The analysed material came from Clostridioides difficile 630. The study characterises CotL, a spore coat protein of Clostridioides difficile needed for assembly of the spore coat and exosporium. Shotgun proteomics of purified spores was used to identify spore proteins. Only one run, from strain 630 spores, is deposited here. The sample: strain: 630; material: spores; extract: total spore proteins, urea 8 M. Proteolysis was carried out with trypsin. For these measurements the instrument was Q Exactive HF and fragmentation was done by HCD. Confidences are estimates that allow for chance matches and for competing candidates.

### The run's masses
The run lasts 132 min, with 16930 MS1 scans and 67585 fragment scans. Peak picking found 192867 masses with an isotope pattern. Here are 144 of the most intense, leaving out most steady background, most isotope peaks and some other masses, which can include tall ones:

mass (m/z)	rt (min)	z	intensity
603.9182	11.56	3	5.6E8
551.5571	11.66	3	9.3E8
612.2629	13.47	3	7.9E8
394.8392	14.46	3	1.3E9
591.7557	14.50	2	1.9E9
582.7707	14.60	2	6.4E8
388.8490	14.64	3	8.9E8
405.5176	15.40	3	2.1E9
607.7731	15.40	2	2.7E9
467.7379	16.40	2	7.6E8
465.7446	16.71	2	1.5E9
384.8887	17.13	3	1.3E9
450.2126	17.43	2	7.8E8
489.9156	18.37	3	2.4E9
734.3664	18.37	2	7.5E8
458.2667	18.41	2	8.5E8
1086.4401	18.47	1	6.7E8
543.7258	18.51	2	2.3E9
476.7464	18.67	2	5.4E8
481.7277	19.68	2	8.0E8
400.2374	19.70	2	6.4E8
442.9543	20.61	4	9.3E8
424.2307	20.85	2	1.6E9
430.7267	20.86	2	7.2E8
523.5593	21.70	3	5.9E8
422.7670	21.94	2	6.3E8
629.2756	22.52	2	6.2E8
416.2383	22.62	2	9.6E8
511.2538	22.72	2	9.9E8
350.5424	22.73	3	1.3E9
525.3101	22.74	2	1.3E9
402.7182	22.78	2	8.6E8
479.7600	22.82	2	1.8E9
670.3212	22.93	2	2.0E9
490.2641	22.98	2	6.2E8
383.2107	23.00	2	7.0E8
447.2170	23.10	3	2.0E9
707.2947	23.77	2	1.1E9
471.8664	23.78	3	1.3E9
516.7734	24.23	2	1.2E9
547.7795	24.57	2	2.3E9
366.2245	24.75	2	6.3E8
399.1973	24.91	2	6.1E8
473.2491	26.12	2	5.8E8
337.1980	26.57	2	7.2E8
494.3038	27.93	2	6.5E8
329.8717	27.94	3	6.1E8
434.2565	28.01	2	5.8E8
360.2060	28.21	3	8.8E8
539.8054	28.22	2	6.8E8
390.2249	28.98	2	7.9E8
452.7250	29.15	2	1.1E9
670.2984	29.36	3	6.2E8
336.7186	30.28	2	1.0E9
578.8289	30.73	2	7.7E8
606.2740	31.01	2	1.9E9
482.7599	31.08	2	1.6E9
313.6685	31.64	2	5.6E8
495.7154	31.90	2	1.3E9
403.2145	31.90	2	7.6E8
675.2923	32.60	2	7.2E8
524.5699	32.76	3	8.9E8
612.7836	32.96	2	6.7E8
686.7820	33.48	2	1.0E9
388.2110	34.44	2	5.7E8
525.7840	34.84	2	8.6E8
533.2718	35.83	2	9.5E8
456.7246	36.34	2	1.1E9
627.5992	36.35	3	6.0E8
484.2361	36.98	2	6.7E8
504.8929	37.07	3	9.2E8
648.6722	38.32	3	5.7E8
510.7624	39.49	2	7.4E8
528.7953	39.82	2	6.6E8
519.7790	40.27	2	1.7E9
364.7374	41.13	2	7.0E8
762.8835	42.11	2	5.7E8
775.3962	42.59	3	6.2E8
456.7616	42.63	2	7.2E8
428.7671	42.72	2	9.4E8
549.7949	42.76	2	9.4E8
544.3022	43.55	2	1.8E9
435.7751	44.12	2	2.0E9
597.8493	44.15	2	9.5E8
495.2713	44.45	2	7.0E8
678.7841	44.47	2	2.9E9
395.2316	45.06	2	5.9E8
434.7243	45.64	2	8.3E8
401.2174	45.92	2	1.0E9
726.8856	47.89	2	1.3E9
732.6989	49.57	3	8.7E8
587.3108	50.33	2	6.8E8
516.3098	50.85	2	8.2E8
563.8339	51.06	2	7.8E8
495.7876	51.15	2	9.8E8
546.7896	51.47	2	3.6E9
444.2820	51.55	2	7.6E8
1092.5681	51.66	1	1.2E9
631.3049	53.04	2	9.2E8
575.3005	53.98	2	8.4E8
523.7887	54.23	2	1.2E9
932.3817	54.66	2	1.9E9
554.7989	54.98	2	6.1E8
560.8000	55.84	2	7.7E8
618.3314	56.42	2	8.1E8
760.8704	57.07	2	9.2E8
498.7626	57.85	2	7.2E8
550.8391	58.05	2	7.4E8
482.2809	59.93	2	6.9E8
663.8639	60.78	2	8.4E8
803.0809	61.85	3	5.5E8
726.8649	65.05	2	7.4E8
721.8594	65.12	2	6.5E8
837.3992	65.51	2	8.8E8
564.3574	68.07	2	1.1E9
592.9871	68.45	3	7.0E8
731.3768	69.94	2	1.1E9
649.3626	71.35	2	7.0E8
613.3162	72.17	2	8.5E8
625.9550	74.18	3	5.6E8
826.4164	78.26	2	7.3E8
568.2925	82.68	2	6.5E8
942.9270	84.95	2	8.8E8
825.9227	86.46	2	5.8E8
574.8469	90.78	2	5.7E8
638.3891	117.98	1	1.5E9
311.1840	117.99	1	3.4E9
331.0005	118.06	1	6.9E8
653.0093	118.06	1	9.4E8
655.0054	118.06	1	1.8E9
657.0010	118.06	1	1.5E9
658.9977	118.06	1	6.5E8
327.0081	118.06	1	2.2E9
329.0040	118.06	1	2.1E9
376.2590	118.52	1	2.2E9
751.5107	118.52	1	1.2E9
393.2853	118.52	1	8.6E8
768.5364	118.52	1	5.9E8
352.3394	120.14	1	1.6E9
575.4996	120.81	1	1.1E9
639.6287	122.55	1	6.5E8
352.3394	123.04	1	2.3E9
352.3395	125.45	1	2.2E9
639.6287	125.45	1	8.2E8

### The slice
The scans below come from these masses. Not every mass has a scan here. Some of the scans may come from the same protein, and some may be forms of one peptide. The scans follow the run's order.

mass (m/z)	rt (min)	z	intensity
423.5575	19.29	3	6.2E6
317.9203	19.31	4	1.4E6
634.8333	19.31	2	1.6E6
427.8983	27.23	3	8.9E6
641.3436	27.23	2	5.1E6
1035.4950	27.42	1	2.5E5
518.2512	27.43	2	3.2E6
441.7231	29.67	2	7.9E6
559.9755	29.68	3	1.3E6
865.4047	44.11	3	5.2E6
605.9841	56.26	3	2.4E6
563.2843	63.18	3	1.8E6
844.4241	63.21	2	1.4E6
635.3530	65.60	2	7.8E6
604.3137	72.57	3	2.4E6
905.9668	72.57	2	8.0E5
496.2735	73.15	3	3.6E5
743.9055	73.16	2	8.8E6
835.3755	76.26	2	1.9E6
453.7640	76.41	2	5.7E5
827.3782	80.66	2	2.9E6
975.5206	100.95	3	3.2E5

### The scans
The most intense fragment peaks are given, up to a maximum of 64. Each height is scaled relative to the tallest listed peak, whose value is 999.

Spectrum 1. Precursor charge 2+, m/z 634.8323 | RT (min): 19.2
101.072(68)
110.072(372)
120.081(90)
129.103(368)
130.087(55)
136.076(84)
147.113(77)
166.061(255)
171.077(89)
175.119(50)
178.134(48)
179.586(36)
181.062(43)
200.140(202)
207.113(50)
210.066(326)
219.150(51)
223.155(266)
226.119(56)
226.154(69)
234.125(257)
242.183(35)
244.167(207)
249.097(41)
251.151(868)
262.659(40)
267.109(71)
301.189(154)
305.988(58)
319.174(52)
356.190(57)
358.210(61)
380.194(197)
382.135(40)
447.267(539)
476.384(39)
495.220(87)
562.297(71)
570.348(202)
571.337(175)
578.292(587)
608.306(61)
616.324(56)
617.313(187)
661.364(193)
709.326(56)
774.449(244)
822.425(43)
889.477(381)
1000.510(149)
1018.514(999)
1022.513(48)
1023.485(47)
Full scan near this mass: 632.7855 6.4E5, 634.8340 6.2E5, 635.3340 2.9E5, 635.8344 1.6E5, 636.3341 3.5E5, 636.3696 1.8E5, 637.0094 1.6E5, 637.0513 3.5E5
Possible identities:
* LHEDLVDKGSR, probability 0.99
Protein: Methenyltetrahydrofolate cyclohydrolase (5,10-methenyltetrahydrofolate 5-hydrolase) (fchA, Q189R9)
Ions assigned: 110.072 H immonium; 175.119 y1; 223.155 a2; 249.097 int(HE-H2O); 251.151 b2; 267.109 int(HE); 319.174 y3; 380.194 b3; 382.135 int(HED); 447.267 y4; 495.220 b4; 562.297 y5; 578.292 y10++; 608.306 b5; 661.364 y6; 774.449 y7; 889.477 y8; 1000.510 y9-H2O; 1018.514 y9

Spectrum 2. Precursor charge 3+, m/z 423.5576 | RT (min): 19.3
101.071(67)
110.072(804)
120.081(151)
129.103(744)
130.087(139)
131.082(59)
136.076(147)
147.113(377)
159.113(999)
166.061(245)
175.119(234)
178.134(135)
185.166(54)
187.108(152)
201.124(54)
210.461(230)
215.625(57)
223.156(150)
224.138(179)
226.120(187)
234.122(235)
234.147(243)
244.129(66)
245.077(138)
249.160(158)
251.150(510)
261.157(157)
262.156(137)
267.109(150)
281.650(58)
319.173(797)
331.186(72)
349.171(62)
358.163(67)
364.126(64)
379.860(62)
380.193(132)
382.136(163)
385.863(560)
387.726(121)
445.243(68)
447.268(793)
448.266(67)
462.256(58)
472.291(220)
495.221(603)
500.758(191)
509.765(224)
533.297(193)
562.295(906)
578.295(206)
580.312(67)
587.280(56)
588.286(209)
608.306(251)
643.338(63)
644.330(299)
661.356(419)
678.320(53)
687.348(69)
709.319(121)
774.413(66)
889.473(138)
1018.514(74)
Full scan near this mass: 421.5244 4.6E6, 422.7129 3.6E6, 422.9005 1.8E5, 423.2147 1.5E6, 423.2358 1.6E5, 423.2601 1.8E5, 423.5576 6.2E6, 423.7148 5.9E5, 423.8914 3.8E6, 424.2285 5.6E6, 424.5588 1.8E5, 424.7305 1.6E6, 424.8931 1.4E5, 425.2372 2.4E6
The same neutral mass as scan 1, in a different charge state and at about the same time. Shared peaks include scan 1's b5, y1, y3, y4, y5, y8, y9 and y10++.
Possible identities:
* LHEDLVDKGSR, probability 0.99
Protein: Methenyltetrahydrofolate cyclohydrolase (5,10-methenyltetrahydrofolate 5-hydrolase) (fchA, Q189R9)
Ions assigned: 110.072 H immonium; 175.119 y1; 215.625 y4-NH3++; 223.156 a2; 224.138 y4++; 244.129 int(DK); 245.077 int(ED); 251.150 b2; 267.109 int(HE); 281.650 y5++; 319.173 y3; 331.186 y6++; 358.163 int(EDL); 364.126 int(HED-H2O); 380.193 b3; 382.136 int(HED); 385.863 y10+++; 387.726 y7++; 445.243 y8++; 447.268 y4; 495.221 b4; 500.758 y9-H2O++; 509.765 y9++; 562.295 y5; 578.295 y10++; 580.312 a5; 608.306 b5; 644.330 y6-NH3; 889.473 y8; 1018.514 y9
Probably mixed in: SVQALDSK [z=2] - 147.113 y1; 187.108 b2; 234.147 y2; 349.171 y3; 462.256 y4; 533.297 y5; 661.356 y6

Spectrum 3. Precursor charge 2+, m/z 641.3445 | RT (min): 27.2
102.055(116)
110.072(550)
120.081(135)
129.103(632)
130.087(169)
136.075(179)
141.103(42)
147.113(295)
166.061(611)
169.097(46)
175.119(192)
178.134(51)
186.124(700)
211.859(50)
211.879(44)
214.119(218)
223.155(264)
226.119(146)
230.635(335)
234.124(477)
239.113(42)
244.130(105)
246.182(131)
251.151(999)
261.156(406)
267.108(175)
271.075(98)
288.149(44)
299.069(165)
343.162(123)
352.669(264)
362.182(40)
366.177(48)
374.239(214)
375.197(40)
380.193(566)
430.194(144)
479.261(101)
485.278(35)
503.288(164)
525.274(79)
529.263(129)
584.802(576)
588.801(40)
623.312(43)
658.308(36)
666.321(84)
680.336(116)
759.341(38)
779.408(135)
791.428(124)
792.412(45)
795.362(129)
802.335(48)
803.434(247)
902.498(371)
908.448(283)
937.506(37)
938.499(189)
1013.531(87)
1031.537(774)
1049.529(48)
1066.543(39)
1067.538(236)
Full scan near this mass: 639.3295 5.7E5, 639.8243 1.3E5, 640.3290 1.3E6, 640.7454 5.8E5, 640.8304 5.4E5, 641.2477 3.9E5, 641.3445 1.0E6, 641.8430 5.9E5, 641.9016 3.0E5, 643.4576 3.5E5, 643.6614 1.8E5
Possible identities:
* IHEVSNVEINK, probability 0.99
Protein: Nitroreductase (CD630_07560, Q189V2)
Ions assigned: 102.055 E immonium; 110.072 H immonium; 129.103 y1-H2O; 130.087 y1-NH3; 147.113 y1; 186.124 int(NV-CO); 214.119 int(NV); 223.155 a2; 239.113 int(HE-CO); 244.130 y2-NH3; 251.151 b2; 261.156 y2; 267.108 int(HE); 343.162 int(NVE); 362.182 b3-H2O; 366.177 int(HEV); 374.239 y3; 380.193 b3; 430.194 int(EVSN); 479.261 b4; 485.278 y4-H2O; 503.288 y4; 584.802 y10++; 680.336 b6; 779.408 b7; 803.434 y7; 902.498 y8; 908.448 b8; 1013.531 y9-H2O; 1031.537 y9

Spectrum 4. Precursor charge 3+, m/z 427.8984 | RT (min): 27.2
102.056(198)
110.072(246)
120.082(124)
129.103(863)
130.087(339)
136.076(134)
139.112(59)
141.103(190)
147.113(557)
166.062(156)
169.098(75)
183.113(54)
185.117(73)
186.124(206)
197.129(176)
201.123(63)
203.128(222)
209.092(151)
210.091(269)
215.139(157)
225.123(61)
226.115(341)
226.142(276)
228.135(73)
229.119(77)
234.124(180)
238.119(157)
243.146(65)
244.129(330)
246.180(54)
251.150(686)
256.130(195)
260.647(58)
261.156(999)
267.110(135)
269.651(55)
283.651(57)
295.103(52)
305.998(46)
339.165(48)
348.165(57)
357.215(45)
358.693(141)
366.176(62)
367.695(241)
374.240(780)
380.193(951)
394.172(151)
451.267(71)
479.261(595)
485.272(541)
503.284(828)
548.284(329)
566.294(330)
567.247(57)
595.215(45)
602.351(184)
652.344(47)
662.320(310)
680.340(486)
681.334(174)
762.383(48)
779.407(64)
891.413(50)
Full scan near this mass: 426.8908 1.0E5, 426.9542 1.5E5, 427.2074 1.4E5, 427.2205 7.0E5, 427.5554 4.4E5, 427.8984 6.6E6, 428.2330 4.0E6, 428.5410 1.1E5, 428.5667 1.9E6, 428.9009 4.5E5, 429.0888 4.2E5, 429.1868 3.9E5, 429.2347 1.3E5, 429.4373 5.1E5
The same neutral mass as scan 3, at another charge and at about the same time. Shared peaks include that scan's b3, b4, b6, b7, y1, y2, y3 and y4.
Possible identities:
* IHEVSNVEINK, probability 0.99
Protein: Nitroreductase (CD630_07560, Q189V2)
Ions assigned: 102.056 E immonium; 110.072 H immonium; 129.103 y1-H2O; 130.087 y1-NH3; 147.113 y1; 201.123 int(EV-CO); 228.135 int(IN); 229.119 int(EV); 243.146 y2-H2O; 244.129 y2-NH3; 251.150 b2; 261.156 y2; 267.110 int(HE); 283.651 b5++; 348.165 int(HEV-H2O); 357.215 y3-NH3; 366.176 int(HEV); 374.240 y3; 380.193 b3; 451.267 a4; 479.261 b4; 485.272 y4-H2O; 503.284 y4; 548.284 b5-H2O; 566.294 b5; 602.351 y5; 652.344 a6; 662.320 b6-H2O; 680.340 b6; 762.383 b7-NH3; 779.407 b7

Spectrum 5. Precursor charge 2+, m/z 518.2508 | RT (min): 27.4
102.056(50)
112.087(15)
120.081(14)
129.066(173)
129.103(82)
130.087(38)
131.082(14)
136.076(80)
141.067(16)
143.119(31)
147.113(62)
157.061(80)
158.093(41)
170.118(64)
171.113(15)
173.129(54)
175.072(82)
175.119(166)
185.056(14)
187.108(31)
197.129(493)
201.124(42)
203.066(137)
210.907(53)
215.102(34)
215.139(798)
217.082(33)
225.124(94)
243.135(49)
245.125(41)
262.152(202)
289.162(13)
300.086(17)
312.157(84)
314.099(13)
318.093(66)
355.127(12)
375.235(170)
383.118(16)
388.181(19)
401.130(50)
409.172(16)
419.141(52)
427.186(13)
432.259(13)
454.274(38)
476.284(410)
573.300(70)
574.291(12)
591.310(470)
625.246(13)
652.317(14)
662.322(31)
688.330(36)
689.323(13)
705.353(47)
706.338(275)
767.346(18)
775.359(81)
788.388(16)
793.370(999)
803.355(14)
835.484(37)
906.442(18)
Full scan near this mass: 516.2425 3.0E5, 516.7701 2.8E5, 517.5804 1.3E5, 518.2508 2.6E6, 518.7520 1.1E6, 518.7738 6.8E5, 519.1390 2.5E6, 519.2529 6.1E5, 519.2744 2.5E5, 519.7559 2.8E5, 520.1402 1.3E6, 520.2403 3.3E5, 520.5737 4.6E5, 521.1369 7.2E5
Possible identities:
* EISDDTLSR, probability 0.99
Protein: Nitroreductase (CD630_07560, Q189V2)
Ions assigned: 102.056 a1; 112.087 R-NH3 immonium; 158.093 y1-NH3; 173.129 int(IS-CO); 175.072 int(SD-CO); 175.119 y1; 185.056 int(SD-H2O); 201.124 int(IS); 203.066 int(SD); 215.139 a2; 217.082 int(DT); 225.124 b2-H2O; 243.135 b2; 245.125 y2-NH3; 262.152 y2; 300.086 int(SDD-H2O); 312.157 b3-H2O; 318.093 int(SDD); 375.235 y3; 388.181 y7-H2O++; 419.141 int(SDDT); 427.186 b4-H2O; 476.284 y4; 573.300 y5-H2O; 591.310 y5; 688.330 y6-H2O; 706.338 y6; 775.359 y7-H2O; 793.370 y7

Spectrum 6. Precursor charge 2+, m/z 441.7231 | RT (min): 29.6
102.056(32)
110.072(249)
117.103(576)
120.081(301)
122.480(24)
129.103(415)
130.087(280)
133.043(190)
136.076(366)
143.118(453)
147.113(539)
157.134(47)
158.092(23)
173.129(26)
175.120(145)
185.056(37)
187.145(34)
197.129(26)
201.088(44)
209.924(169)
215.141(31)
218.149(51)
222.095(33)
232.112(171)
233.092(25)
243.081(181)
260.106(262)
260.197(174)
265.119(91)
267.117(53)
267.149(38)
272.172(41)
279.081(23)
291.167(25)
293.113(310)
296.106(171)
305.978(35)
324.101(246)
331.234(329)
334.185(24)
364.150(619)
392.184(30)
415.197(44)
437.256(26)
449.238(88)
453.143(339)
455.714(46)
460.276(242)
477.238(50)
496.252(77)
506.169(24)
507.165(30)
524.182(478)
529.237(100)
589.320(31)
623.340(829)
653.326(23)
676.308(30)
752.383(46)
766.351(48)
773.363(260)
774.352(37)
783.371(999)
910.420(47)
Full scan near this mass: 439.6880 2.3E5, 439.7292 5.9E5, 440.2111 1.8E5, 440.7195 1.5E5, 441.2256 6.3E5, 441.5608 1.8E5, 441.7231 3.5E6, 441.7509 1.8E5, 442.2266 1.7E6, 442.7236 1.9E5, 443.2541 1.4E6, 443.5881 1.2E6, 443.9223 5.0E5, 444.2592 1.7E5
Possible identities:
* VC(cam)YEAIK, probability 0.99
Protein: Methenyltetrahydrofolate cyclohydrolase (5,10-methenyltetrahydrofolate 5-hydrolase) (fchA, Q189R9)
Ions assigned: 102.056 E immonium; 129.103 y1-H2O; 130.087 y1-NH3; 133.043 C(cam) immonium; 136.076 Y immonium; 147.113 y1; 232.112 a2; 260.106 b2; 260.197 y2; 331.234 y3; 364.150 int(YEA); 453.143 int(C(cam)YE); 460.276 y4; 524.182 int(C(cam)YEA); 623.340 y5; 766.351 y6-NH3; 783.371 y6

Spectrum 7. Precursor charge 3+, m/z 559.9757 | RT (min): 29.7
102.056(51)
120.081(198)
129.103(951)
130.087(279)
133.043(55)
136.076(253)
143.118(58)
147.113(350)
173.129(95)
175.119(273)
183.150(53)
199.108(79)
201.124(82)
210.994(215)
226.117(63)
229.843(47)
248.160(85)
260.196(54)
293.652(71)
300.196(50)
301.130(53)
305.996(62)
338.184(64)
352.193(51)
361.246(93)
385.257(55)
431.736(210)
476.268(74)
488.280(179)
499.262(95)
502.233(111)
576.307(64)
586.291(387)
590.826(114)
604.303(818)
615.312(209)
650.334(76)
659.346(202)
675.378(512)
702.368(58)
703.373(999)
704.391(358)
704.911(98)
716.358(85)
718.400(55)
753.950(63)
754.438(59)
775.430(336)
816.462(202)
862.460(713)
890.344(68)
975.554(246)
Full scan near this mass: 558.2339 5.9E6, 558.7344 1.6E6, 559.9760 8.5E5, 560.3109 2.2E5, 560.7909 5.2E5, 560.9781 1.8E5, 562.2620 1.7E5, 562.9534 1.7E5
Possible identities:
* RSSVSSVLSGNKDITK, probability 0.99
Protein: Glutamate carboxypeptidase (CD630_03050, Q18D45)
Ions assigned: 129.103 y1-H2O; 130.087 y1-NH3; 147.113 y1; 173.129 int(LS-CO); 201.124 int(LS); 248.160 y2; 293.652 b6-H2O++; 352.193 b7++; 361.246 y3; 431.736 y8++; 476.268 y4; 488.280 y9++; 499.262 b5-H2O; 576.307 a6; 586.291 b6-H2O; 604.303 b6; 650.334 b13-H2O++; 659.346 b13++; 675.378 a7; 703.373 b7; 718.400 y6; 775.430 y7; 816.462 b8; 862.460 y8; 975.554 y9

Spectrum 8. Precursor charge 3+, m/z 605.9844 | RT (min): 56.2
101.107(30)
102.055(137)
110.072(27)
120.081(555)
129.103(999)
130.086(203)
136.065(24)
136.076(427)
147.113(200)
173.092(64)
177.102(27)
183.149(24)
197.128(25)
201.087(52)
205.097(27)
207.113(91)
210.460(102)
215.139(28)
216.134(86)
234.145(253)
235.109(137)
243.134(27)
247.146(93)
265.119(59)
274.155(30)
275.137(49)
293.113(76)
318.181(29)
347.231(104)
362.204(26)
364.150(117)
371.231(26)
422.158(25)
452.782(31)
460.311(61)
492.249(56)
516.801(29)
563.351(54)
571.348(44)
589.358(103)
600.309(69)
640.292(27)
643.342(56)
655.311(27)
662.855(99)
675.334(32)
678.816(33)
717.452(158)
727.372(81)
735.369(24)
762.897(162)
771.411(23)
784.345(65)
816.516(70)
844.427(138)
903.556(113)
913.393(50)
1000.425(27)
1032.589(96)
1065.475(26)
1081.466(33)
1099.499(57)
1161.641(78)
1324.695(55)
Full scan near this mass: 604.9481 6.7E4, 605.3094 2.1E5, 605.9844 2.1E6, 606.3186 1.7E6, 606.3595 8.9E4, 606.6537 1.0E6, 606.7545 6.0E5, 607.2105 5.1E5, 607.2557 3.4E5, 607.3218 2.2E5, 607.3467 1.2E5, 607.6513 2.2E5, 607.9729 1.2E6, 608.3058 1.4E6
Possible identities:
* KYAEYEESVKEILSK, probability 0.99
Protein: Methenyltetrahydrofolate cyclohydrolase (5,10-methenyltetrahydrofolate 5-hydrolase) (fchA, Q189R9)
Ions assigned: 101.107 a1; 102.055 E immonium; 129.103 y1-H2O; 130.086 y1-NH3; 136.076 Y immonium; 147.113 y1; 173.092 int(AE-CO); 201.087 int(AE); 207.113 int(YA-CO); 215.139 int(EI-CO); 216.134 y2-H2O; 234.145 y2; 235.109 int(YA); 243.134 int(EI); 265.119 int(EY-CO); 274.155 b2-H2O; 275.137 b2-NH3; 293.113 int(EY); 347.231 y3; 364.150 int(YAE); 371.231 int(KEI); 422.158 int(EYE); 460.311 y4; 492.249 b4; 516.801 y9++; 571.348 y5-H2O; 589.358 y5; 600.309 prec-NH3+++; 655.311 b5; 662.855 y11++; 678.816 b11++; 717.452 y6; 727.372 y12++; 735.369 b12++; 762.897 y13++; 784.345 b6; 816.516 y7; 844.427 y14++; 903.556 y8; 913.393 b7; 1000.425 b8; 1032.589 y9; 1099.499 b9; 1161.641 y10; 1324.695 y11

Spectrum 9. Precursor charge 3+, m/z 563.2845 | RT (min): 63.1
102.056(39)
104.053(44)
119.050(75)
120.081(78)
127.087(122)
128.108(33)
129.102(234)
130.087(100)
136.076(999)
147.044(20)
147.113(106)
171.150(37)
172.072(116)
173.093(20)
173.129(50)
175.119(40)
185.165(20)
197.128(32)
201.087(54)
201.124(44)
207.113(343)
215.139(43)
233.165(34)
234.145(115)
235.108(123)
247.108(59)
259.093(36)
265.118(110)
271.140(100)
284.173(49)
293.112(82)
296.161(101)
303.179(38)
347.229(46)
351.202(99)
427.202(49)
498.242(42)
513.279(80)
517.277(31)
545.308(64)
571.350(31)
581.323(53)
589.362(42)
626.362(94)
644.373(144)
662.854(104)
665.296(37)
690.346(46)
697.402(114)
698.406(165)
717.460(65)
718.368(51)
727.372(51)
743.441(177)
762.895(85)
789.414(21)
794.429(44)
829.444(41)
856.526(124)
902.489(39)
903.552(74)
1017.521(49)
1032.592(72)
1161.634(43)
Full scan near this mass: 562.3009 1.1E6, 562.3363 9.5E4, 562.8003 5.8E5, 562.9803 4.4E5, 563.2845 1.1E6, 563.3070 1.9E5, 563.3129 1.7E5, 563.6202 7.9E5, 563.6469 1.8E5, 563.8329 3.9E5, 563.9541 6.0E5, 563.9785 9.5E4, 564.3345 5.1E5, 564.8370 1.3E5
Compared with scan 8, this peptide measures about 128.10 Da lighter. Recurring here: that scan's y5, y6, y8, y9, y10, y11++, y12++ and y13++.
Possible identities:
* YAEYEESVKEILSK, probability 0.99
Protein: Methenyltetrahydrofolate cyclohydrolase (5,10-methenyltetrahydrofolate 5-hydrolase) (fchA, Q189R9)
Ions assigned: 102.056 E immonium; 129.102 y1-H2O; 130.087 y1-NH3; 136.076 Y immonium; 147.113 y1; 173.093 int(AE-CO); 173.129 int(LS-CO); 201.087 int(AE); 201.124 int(LS); 207.113 a2; 234.145 y2; 235.108 b2; 259.093 int(EE); 265.118 int(EY-CO); 293.112 int(EY); 347.229 y3; 571.350 y5-H2O; 581.323 y10++; 589.362 y5; 662.854 y11++; 717.460 y6; 718.368 y12-H2O++; 727.372 y12++; 762.895 y13++; 903.552 y8; 1032.592 y9; 1161.634 y10

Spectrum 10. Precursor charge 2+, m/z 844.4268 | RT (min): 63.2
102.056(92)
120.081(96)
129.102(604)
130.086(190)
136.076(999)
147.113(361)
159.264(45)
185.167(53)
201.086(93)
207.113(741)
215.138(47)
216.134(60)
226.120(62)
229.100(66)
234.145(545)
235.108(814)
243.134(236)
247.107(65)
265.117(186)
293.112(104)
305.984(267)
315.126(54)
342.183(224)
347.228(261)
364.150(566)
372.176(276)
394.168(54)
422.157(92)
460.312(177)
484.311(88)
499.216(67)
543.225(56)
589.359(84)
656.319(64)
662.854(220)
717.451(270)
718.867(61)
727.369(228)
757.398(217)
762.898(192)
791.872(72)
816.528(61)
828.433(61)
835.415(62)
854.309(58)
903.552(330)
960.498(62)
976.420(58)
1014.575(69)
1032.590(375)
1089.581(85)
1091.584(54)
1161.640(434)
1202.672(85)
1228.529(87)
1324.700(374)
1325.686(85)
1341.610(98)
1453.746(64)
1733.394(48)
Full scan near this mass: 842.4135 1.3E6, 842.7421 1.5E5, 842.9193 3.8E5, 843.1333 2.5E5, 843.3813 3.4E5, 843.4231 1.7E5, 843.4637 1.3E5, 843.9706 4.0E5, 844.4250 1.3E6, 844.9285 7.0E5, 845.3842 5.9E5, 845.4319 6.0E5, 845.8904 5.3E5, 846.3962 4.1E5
The same neutral mass as scan 9, at another charge and at about the same time. The peaks in common include scan 9's y5, y6, y8, y9, y10, y11++, y12++ and y13++.
Possible identities:
* YAEYEESVKEILSK, probability 0.99
Protein: Methenyltetrahydrofolate cyclohydrolase (5,10-methenyltetrahydrofolate 5-hydrolase) (fchA, Q189R9)
Ions assigned: 102.056 E immonium; 129.102 y1-H2O; 130.086 y1-NH3; 136.076 Y immonium; 147.113 y1; 201.086 int(AE); 207.113 a2; 215.138 int(EI-CO); 216.134 y2-H2O; 234.145 y2; 235.108 b2; 243.134 int(EI); 265.117 int(EY-CO); 293.112 int(EY); 347.228 y3; 364.150 b3; 422.157 int(EYE); 460.312 y4; 484.311 int(KEIL); 589.359 y5; 662.854 y11++; 717.451 y6; 718.867 y12-NH3++; 727.369 y12++; 762.898 y13++; 816.528 y7; 835.415 prec-H2O++; 854.309 b7-H2O; 903.552 y8; 1014.575 y9-H2O; 1032.590 y9; 1161.640 y10; 1228.529 b10; 1324.700 y11; 1341.610 b11; 1453.746 y12

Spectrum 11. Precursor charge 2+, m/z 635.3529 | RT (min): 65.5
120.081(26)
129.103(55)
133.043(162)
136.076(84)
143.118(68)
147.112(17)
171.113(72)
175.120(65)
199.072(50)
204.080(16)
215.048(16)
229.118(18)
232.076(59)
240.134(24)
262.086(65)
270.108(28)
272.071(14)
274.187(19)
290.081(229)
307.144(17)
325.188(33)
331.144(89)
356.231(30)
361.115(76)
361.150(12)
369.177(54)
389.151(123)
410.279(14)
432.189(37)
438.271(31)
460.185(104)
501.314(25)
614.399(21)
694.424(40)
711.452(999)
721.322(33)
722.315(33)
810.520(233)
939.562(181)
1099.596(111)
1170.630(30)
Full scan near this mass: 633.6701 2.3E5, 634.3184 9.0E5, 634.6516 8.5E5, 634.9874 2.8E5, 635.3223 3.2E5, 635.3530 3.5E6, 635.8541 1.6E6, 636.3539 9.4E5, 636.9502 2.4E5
Possible identities:
* VAC(cam)EVPLNIVR, probability 0.99
Protein: Methenyltetrahydrofolate cyclohydrolase (5,10-methenyltetrahydrofolate 5-hydrolase) (fchA, Q189R9)
Ions assigned: 133.043 C(cam) immonium; 143.118 a2; 171.113 b2; 175.120 y1; 204.080 int(AC(cam)-CO); 229.118 int(EV); 232.076 int(AC(cam)); 262.086 int(C(cam)E-CO); 272.071 int(C(cam)E-H2O); 274.187 y2; 290.081 int(C(cam)E); 325.188 int(PLN); 331.144 b3; 356.231 y6++; 389.151 int(C(cam)EV); 432.189 a4; 438.271 int(PLNI); 460.185 b4; 501.314 y4; 614.399 y5; 694.424 y6-NH3; 711.452 y6; 810.520 y7; 939.562 y8; 1099.596 y9; 1170.630 y10

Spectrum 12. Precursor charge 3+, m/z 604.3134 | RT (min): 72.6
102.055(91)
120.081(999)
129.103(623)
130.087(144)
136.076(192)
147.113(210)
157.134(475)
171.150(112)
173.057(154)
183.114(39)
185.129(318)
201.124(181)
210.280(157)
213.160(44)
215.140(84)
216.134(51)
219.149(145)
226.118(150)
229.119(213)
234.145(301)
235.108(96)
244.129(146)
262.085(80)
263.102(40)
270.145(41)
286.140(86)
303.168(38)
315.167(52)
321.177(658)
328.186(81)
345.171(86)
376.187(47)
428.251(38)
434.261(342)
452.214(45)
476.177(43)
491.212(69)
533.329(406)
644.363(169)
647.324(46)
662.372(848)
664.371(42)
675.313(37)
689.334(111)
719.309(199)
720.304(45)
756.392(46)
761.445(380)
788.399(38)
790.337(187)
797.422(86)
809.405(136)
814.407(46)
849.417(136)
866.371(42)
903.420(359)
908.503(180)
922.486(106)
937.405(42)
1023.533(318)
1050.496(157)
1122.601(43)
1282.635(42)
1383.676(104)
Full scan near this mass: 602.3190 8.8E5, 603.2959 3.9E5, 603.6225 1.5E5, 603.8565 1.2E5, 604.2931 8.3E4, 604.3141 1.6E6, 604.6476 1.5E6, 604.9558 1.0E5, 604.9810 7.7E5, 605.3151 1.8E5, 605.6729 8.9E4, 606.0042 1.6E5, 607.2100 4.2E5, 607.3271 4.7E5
Possible identities:
* IADKTC(cam)VDFVEVLSSK, probability 0.99
Protein: Methenyltetrahydrofolate cyclohydrolase (5,10-methenyltetrahydrofolate 5-hydrolase) (fchA, Q189R9)
Ions assigned: 102.055 E immonium; 120.081 F immonium; 129.103 y1-H2O; 130.087 y1-NH3; 147.113 y1; 157.134 a2; 183.114 int(LS-H2O); 185.129 b2; 201.124 int(LS); 213.160 int(VL); 216.134 y2-H2O; 229.119 int(VE); 234.145 y2; 235.108 int(DF-CO); 244.129 int(DK); 262.085 int(TC(cam)); 263.102 int(DF); 303.168 y3-H2O; 315.167 int(ADK); 321.177 y3; 328.186 int(VEV); 345.171 b6++; 376.187 int(FVE); 428.251 b4; 434.261 y4; 452.214 b8++; 476.177 int(TC(cam)VD); 491.212 int(DFVE); 533.329 y5; 644.363 y6-H2O; 662.372 y6; 689.334 b6; 756.392 y13++; 761.445 y7; 788.399 b7; 849.417 y15++; 903.420 b8; 908.503 y8; 1023.533 y9; 1050.496 b9; 1122.601 y10; 1282.635 y11; 1383.676 y12

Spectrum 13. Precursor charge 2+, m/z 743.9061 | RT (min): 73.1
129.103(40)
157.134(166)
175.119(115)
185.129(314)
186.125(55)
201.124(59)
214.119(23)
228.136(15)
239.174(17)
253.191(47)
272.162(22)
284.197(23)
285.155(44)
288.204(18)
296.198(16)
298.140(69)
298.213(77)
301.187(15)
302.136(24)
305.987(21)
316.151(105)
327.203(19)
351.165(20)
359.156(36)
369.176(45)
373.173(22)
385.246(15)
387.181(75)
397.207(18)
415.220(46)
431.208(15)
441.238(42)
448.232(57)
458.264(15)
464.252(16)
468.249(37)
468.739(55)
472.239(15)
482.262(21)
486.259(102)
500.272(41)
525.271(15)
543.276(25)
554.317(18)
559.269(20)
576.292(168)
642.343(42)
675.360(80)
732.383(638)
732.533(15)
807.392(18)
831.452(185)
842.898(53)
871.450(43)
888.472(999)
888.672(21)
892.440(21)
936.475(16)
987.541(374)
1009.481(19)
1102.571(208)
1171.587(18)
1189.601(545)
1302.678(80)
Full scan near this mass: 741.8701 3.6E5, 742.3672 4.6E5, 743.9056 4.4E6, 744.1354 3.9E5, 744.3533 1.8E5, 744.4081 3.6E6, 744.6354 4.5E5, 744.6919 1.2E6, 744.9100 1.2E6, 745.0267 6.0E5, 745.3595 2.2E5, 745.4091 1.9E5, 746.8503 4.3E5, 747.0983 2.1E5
Possible identities:
* LAISDVGVGVQC(cam)LR, probability 0.99
Protein: Methenyltetrahydrofolate cyclohydrolase (5,10-methenyltetrahydrofolate 5-hydrolase) (fchA, Q189R9)
Ions assigned: 157.134 a2; 175.119 y1; 185.129 b2; 201.124 int(IS); 214.119 int(GVG); 228.136 int(VQ); 272.162 int(AIS); 285.155 int(GVQ); 288.204 y2; 298.140 int(ISD-H2O); 298.213 b3; 302.136 int(SDV); 316.151 int(ISD); 359.156 int(SDVG); 385.246 b4; 415.220 int(ISDV); 431.208 y3-NH3; 448.232 y3; 482.262 b5-H2O; 500.272 b5; 543.276 y10-NH3++; 559.269 y4-NH3; 576.292 y4; 675.360 y5; 732.383 y6; 831.452 y7; 871.450 y8-NH3; 888.472 y8; 987.541 y9; 1102.571 y10; 1171.587 y11-H2O; 1189.601 y11; 1302.678 y12

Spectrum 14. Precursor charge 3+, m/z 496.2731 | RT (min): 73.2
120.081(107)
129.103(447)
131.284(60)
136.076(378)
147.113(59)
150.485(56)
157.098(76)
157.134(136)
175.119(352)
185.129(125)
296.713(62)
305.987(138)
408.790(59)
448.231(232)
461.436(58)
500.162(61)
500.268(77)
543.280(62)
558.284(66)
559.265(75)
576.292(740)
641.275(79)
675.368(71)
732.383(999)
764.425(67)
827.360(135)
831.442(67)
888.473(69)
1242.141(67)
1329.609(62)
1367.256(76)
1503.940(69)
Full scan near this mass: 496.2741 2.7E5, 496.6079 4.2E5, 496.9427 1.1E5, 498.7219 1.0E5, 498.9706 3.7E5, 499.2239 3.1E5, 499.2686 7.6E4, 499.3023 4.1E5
Same neutral mass as scan 13, at another charge and at about the same time. Recurring here: scan 13's b2, b5, y1, y3, y4, y5, y6 and y8.
Possible identities:
* LAISDVGVGVQC(cam)LR, probability 0.99
Protein: Methenyltetrahydrofolate cyclohydrolase (5,10-methenyltetrahydrofolate 5-hydrolase) (fchA, Q189R9)
Ions assigned: 129.103 int(VG-CO); 157.098 int(VG); 157.134 a2; 175.119 y1; 185.129 b2; 448.231 y3; 500.268 b5; 543.280 y10-NH3++; 558.284 y4-H2O; 559.265 y4-NH3; 576.292 y4; 675.368 y5; 732.383 y6; 888.473 y8

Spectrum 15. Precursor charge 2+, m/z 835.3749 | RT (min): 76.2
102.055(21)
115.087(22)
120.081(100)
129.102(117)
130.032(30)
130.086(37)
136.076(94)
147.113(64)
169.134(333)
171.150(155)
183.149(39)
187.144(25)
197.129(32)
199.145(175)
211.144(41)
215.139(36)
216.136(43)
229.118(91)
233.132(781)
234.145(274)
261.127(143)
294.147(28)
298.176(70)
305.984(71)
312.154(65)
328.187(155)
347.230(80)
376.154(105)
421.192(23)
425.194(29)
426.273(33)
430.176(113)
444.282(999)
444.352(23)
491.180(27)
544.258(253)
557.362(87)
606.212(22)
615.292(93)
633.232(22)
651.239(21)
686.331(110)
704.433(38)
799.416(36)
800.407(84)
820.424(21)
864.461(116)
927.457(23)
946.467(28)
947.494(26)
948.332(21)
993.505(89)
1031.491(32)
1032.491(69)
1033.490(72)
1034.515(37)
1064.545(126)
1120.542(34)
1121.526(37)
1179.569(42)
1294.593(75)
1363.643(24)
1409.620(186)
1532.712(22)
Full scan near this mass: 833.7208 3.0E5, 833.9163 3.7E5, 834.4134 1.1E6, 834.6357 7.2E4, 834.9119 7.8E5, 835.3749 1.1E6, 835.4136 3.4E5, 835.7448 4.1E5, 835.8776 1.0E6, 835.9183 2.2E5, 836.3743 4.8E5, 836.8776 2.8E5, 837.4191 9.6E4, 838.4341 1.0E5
Possible identities:
* M(ox)IDDDAEC(cam)FLPLSK, probability 0.99
Protein: Methenyltetrahydrofolate cyclohydrolase (5,10-methenyltetrahydrofolate 5-hydrolase) (fchA, Q189R9)
Ions assigned: 102.055 E immonium; 120.081 F immonium; 129.102 y1-H2O; 130.086 y1-NH3; 147.113 y1; 183.149 int(LP-CO); 197.129 b2-CH4SO; 211.144 int(LP); 216.136 y2-H2O; 229.118 int(ID); 233.132 a2; 234.145 y2; 261.127 b2; 298.176 int(PLS); 312.154 b3-CH4SO; 347.230 y3; 376.154 b3; 421.192 int(C(cam)FL); 426.273 y4-H2O; 444.282 y4; 491.180 b4; 557.362 y5; 606.212 b5; 704.433 y6; 864.461 y7; 993.505 y8; 1064.545 y9; 1179.569 y10; 1294.593 y11; 1409.620 y12

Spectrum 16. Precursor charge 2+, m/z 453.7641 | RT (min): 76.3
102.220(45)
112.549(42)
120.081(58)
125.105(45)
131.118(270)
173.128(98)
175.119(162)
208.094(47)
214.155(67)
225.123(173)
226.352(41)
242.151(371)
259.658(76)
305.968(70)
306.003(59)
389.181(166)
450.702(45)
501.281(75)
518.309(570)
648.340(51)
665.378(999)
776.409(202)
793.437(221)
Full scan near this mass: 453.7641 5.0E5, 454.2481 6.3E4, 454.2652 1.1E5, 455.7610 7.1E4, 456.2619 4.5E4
Possible identities:
* IQFPFVR, probability 0.90
Protein: Uncharacterized protein (CD630_03350, Q18D76)
Ions assigned: 120.081 F immonium; 175.119 y1; 214.155 a2; 225.123 b2-NH3; 242.151 b2; 259.658 y4++; 501.281 y4-NH3; 518.309 y4; 665.378 y5; 776.409 y6-NH3; 793.437 y6

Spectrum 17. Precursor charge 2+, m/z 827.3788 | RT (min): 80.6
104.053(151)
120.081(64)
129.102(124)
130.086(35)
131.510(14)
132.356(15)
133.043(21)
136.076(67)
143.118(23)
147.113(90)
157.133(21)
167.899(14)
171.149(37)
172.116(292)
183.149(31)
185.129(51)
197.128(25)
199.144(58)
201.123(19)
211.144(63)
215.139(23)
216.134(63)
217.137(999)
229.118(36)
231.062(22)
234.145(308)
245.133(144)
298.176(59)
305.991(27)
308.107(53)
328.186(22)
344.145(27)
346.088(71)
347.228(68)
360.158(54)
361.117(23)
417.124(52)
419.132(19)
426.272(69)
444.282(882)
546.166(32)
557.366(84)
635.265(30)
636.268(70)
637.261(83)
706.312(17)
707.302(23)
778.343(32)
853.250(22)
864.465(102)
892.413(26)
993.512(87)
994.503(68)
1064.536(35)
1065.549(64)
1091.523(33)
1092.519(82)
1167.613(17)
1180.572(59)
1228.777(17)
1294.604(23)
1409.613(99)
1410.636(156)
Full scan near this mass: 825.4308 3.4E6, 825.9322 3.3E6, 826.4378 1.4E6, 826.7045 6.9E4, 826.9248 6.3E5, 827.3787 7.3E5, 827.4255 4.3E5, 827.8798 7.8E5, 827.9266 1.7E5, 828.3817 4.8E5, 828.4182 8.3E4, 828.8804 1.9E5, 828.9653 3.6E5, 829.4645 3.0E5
Compared with scan 15, the neutral mass is about 15.99 Da lighter. The peaks in common include that scan's y3, y4, y5, y7, y8, y9, y11 and y12. Shifted by that mass: scan 15's b2 to 245.133, b3 to 360.158.
Possible identities:
* MIDDDAEC(cam)FLPLSK, probability 0.99
Protein: Methenyltetrahydrofolate cyclohydrolase (5,10-methenyltetrahydrofolate 5-hydrolase) (fchA, Q189R9)
Ions assigned: 104.053 M immonium; 120.081 F immonium; 129.102 y1-H2O; 130.086 y1-NH3; 133.043 C(cam) immonium; 147.113 y1; 183.149 int(LP-CO); 201.123 int(LS); 211.144 int(LP); 216.134 y2-H2O; 217.137 a2; 229.118 int(ID); 231.062 int(DD); 234.145 y2; 245.133 b2; 298.176 int(PLS); 308.107 int(C(cam)F); 344.145 int(IDD); 346.088 int(DDD); 347.228 y3; 360.158 b3; 361.117 int(AEC(cam)); 417.124 int(DDDA); 426.272 y4-H2O; 444.282 y4; 557.366 y5; 864.465 y7; 993.512 y8; 1064.536 y9; 1294.604 y11; 1409.613 y12

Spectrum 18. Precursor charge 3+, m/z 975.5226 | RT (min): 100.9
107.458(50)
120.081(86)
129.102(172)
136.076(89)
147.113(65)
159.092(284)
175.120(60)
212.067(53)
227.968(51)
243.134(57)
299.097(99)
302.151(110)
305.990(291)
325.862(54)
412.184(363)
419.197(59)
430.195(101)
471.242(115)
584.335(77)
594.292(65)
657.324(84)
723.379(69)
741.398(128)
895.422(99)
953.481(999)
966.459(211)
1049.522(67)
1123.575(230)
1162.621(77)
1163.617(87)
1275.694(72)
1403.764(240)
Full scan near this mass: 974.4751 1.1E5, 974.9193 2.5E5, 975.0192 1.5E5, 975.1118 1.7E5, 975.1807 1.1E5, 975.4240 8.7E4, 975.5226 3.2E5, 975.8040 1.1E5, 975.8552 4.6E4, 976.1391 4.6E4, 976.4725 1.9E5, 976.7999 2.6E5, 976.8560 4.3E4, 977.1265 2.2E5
Possible identities:
* ELLDIPEGYSVPFGIAVGIPDGNLPNAR as its M+1 isotope, probability 0.90
Protein: Nitroreductase (CD630_07560, Q189V2)
Ions assigned: 120.081 F immonium; 136.076 Y immonium; 175.120 y1; 243.134 b2; 302.151 int(PFG); 471.242 b4; 584.335 b5; 741.398 y7; 953.481 y9; 1049.522 y10-NH3; 1123.575 y11; 1275.694 y13-H2O

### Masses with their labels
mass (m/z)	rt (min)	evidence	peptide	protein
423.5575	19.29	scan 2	LHEDLVDKGSR	fchA
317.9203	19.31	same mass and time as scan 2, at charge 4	LHEDLVDKGSR	fchA
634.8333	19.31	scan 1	LHEDLVDKGSR	fchA
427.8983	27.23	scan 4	IHEVSNVEINK	Nitroreductase (Q189V2)
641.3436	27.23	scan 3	IHEVSNVEINK	Nitroreductase (Q189V2)
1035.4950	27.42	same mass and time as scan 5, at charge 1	EISDDTLSR	Nitroreductase (Q189V2)
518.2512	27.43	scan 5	EISDDTLSR	Nitroreductase (Q189V2)
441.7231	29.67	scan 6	VC(cam)YEAIK	fchA
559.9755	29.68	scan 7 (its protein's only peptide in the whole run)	RSSVSSVLSGNKDITK	Glutamate carboxypeptidase (Q18D45) (rests on one peptide)
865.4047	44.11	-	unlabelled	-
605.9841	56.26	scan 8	KYAEYEESVKEILSK	fchA
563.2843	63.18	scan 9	YAEYEESVKEILSK	fchA
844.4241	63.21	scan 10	YAEYEESVKEILSK	fchA
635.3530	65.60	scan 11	VAC(cam)EVPLNIVR	fchA
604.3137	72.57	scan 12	IADKTC(cam)VDFVEVLSSK	fchA
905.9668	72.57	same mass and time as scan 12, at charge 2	IADKTC(cam)VDFVEVLSSK	fchA
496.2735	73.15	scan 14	LAISDVGVGVQC(cam)LR	fchA
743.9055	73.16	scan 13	LAISDVGVGVQC(cam)LR	fchA
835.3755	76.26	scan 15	M(ox)IDDDAEC(cam)FLPLSK	fchA
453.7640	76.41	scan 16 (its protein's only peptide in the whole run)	IQFPFVR	Uncharacterized protein (Q18D76) (rests on one peptide)
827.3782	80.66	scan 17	MIDDDAEC(cam)FLPLSK	fchA
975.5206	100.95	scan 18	ELLDIPEGYSVPFGIAVGIPDGNLPNAR as its M+1 isotope	Nitroreductase (Q189V2)

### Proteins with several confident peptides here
- Scans 1, 2, 6, 8, 9, 10, 11, 12, 13, 14, 15 and 17: 8 peptides of Methenyltetrahydrofolate cyclohydrolase (5,10-methenyltetrahydrofolate 5-hydrolase) (fchA, Q189R9). These scans cover residues 3-18, 51-65, 76-89 and 114-156 of its 210 residues.
- Scans 3, 4, 5 and 18: 3 peptides of Nitroreductase (CD630_07560, Q189V2). These scans cover residues 65-84 and 177-204 of its 213 residues.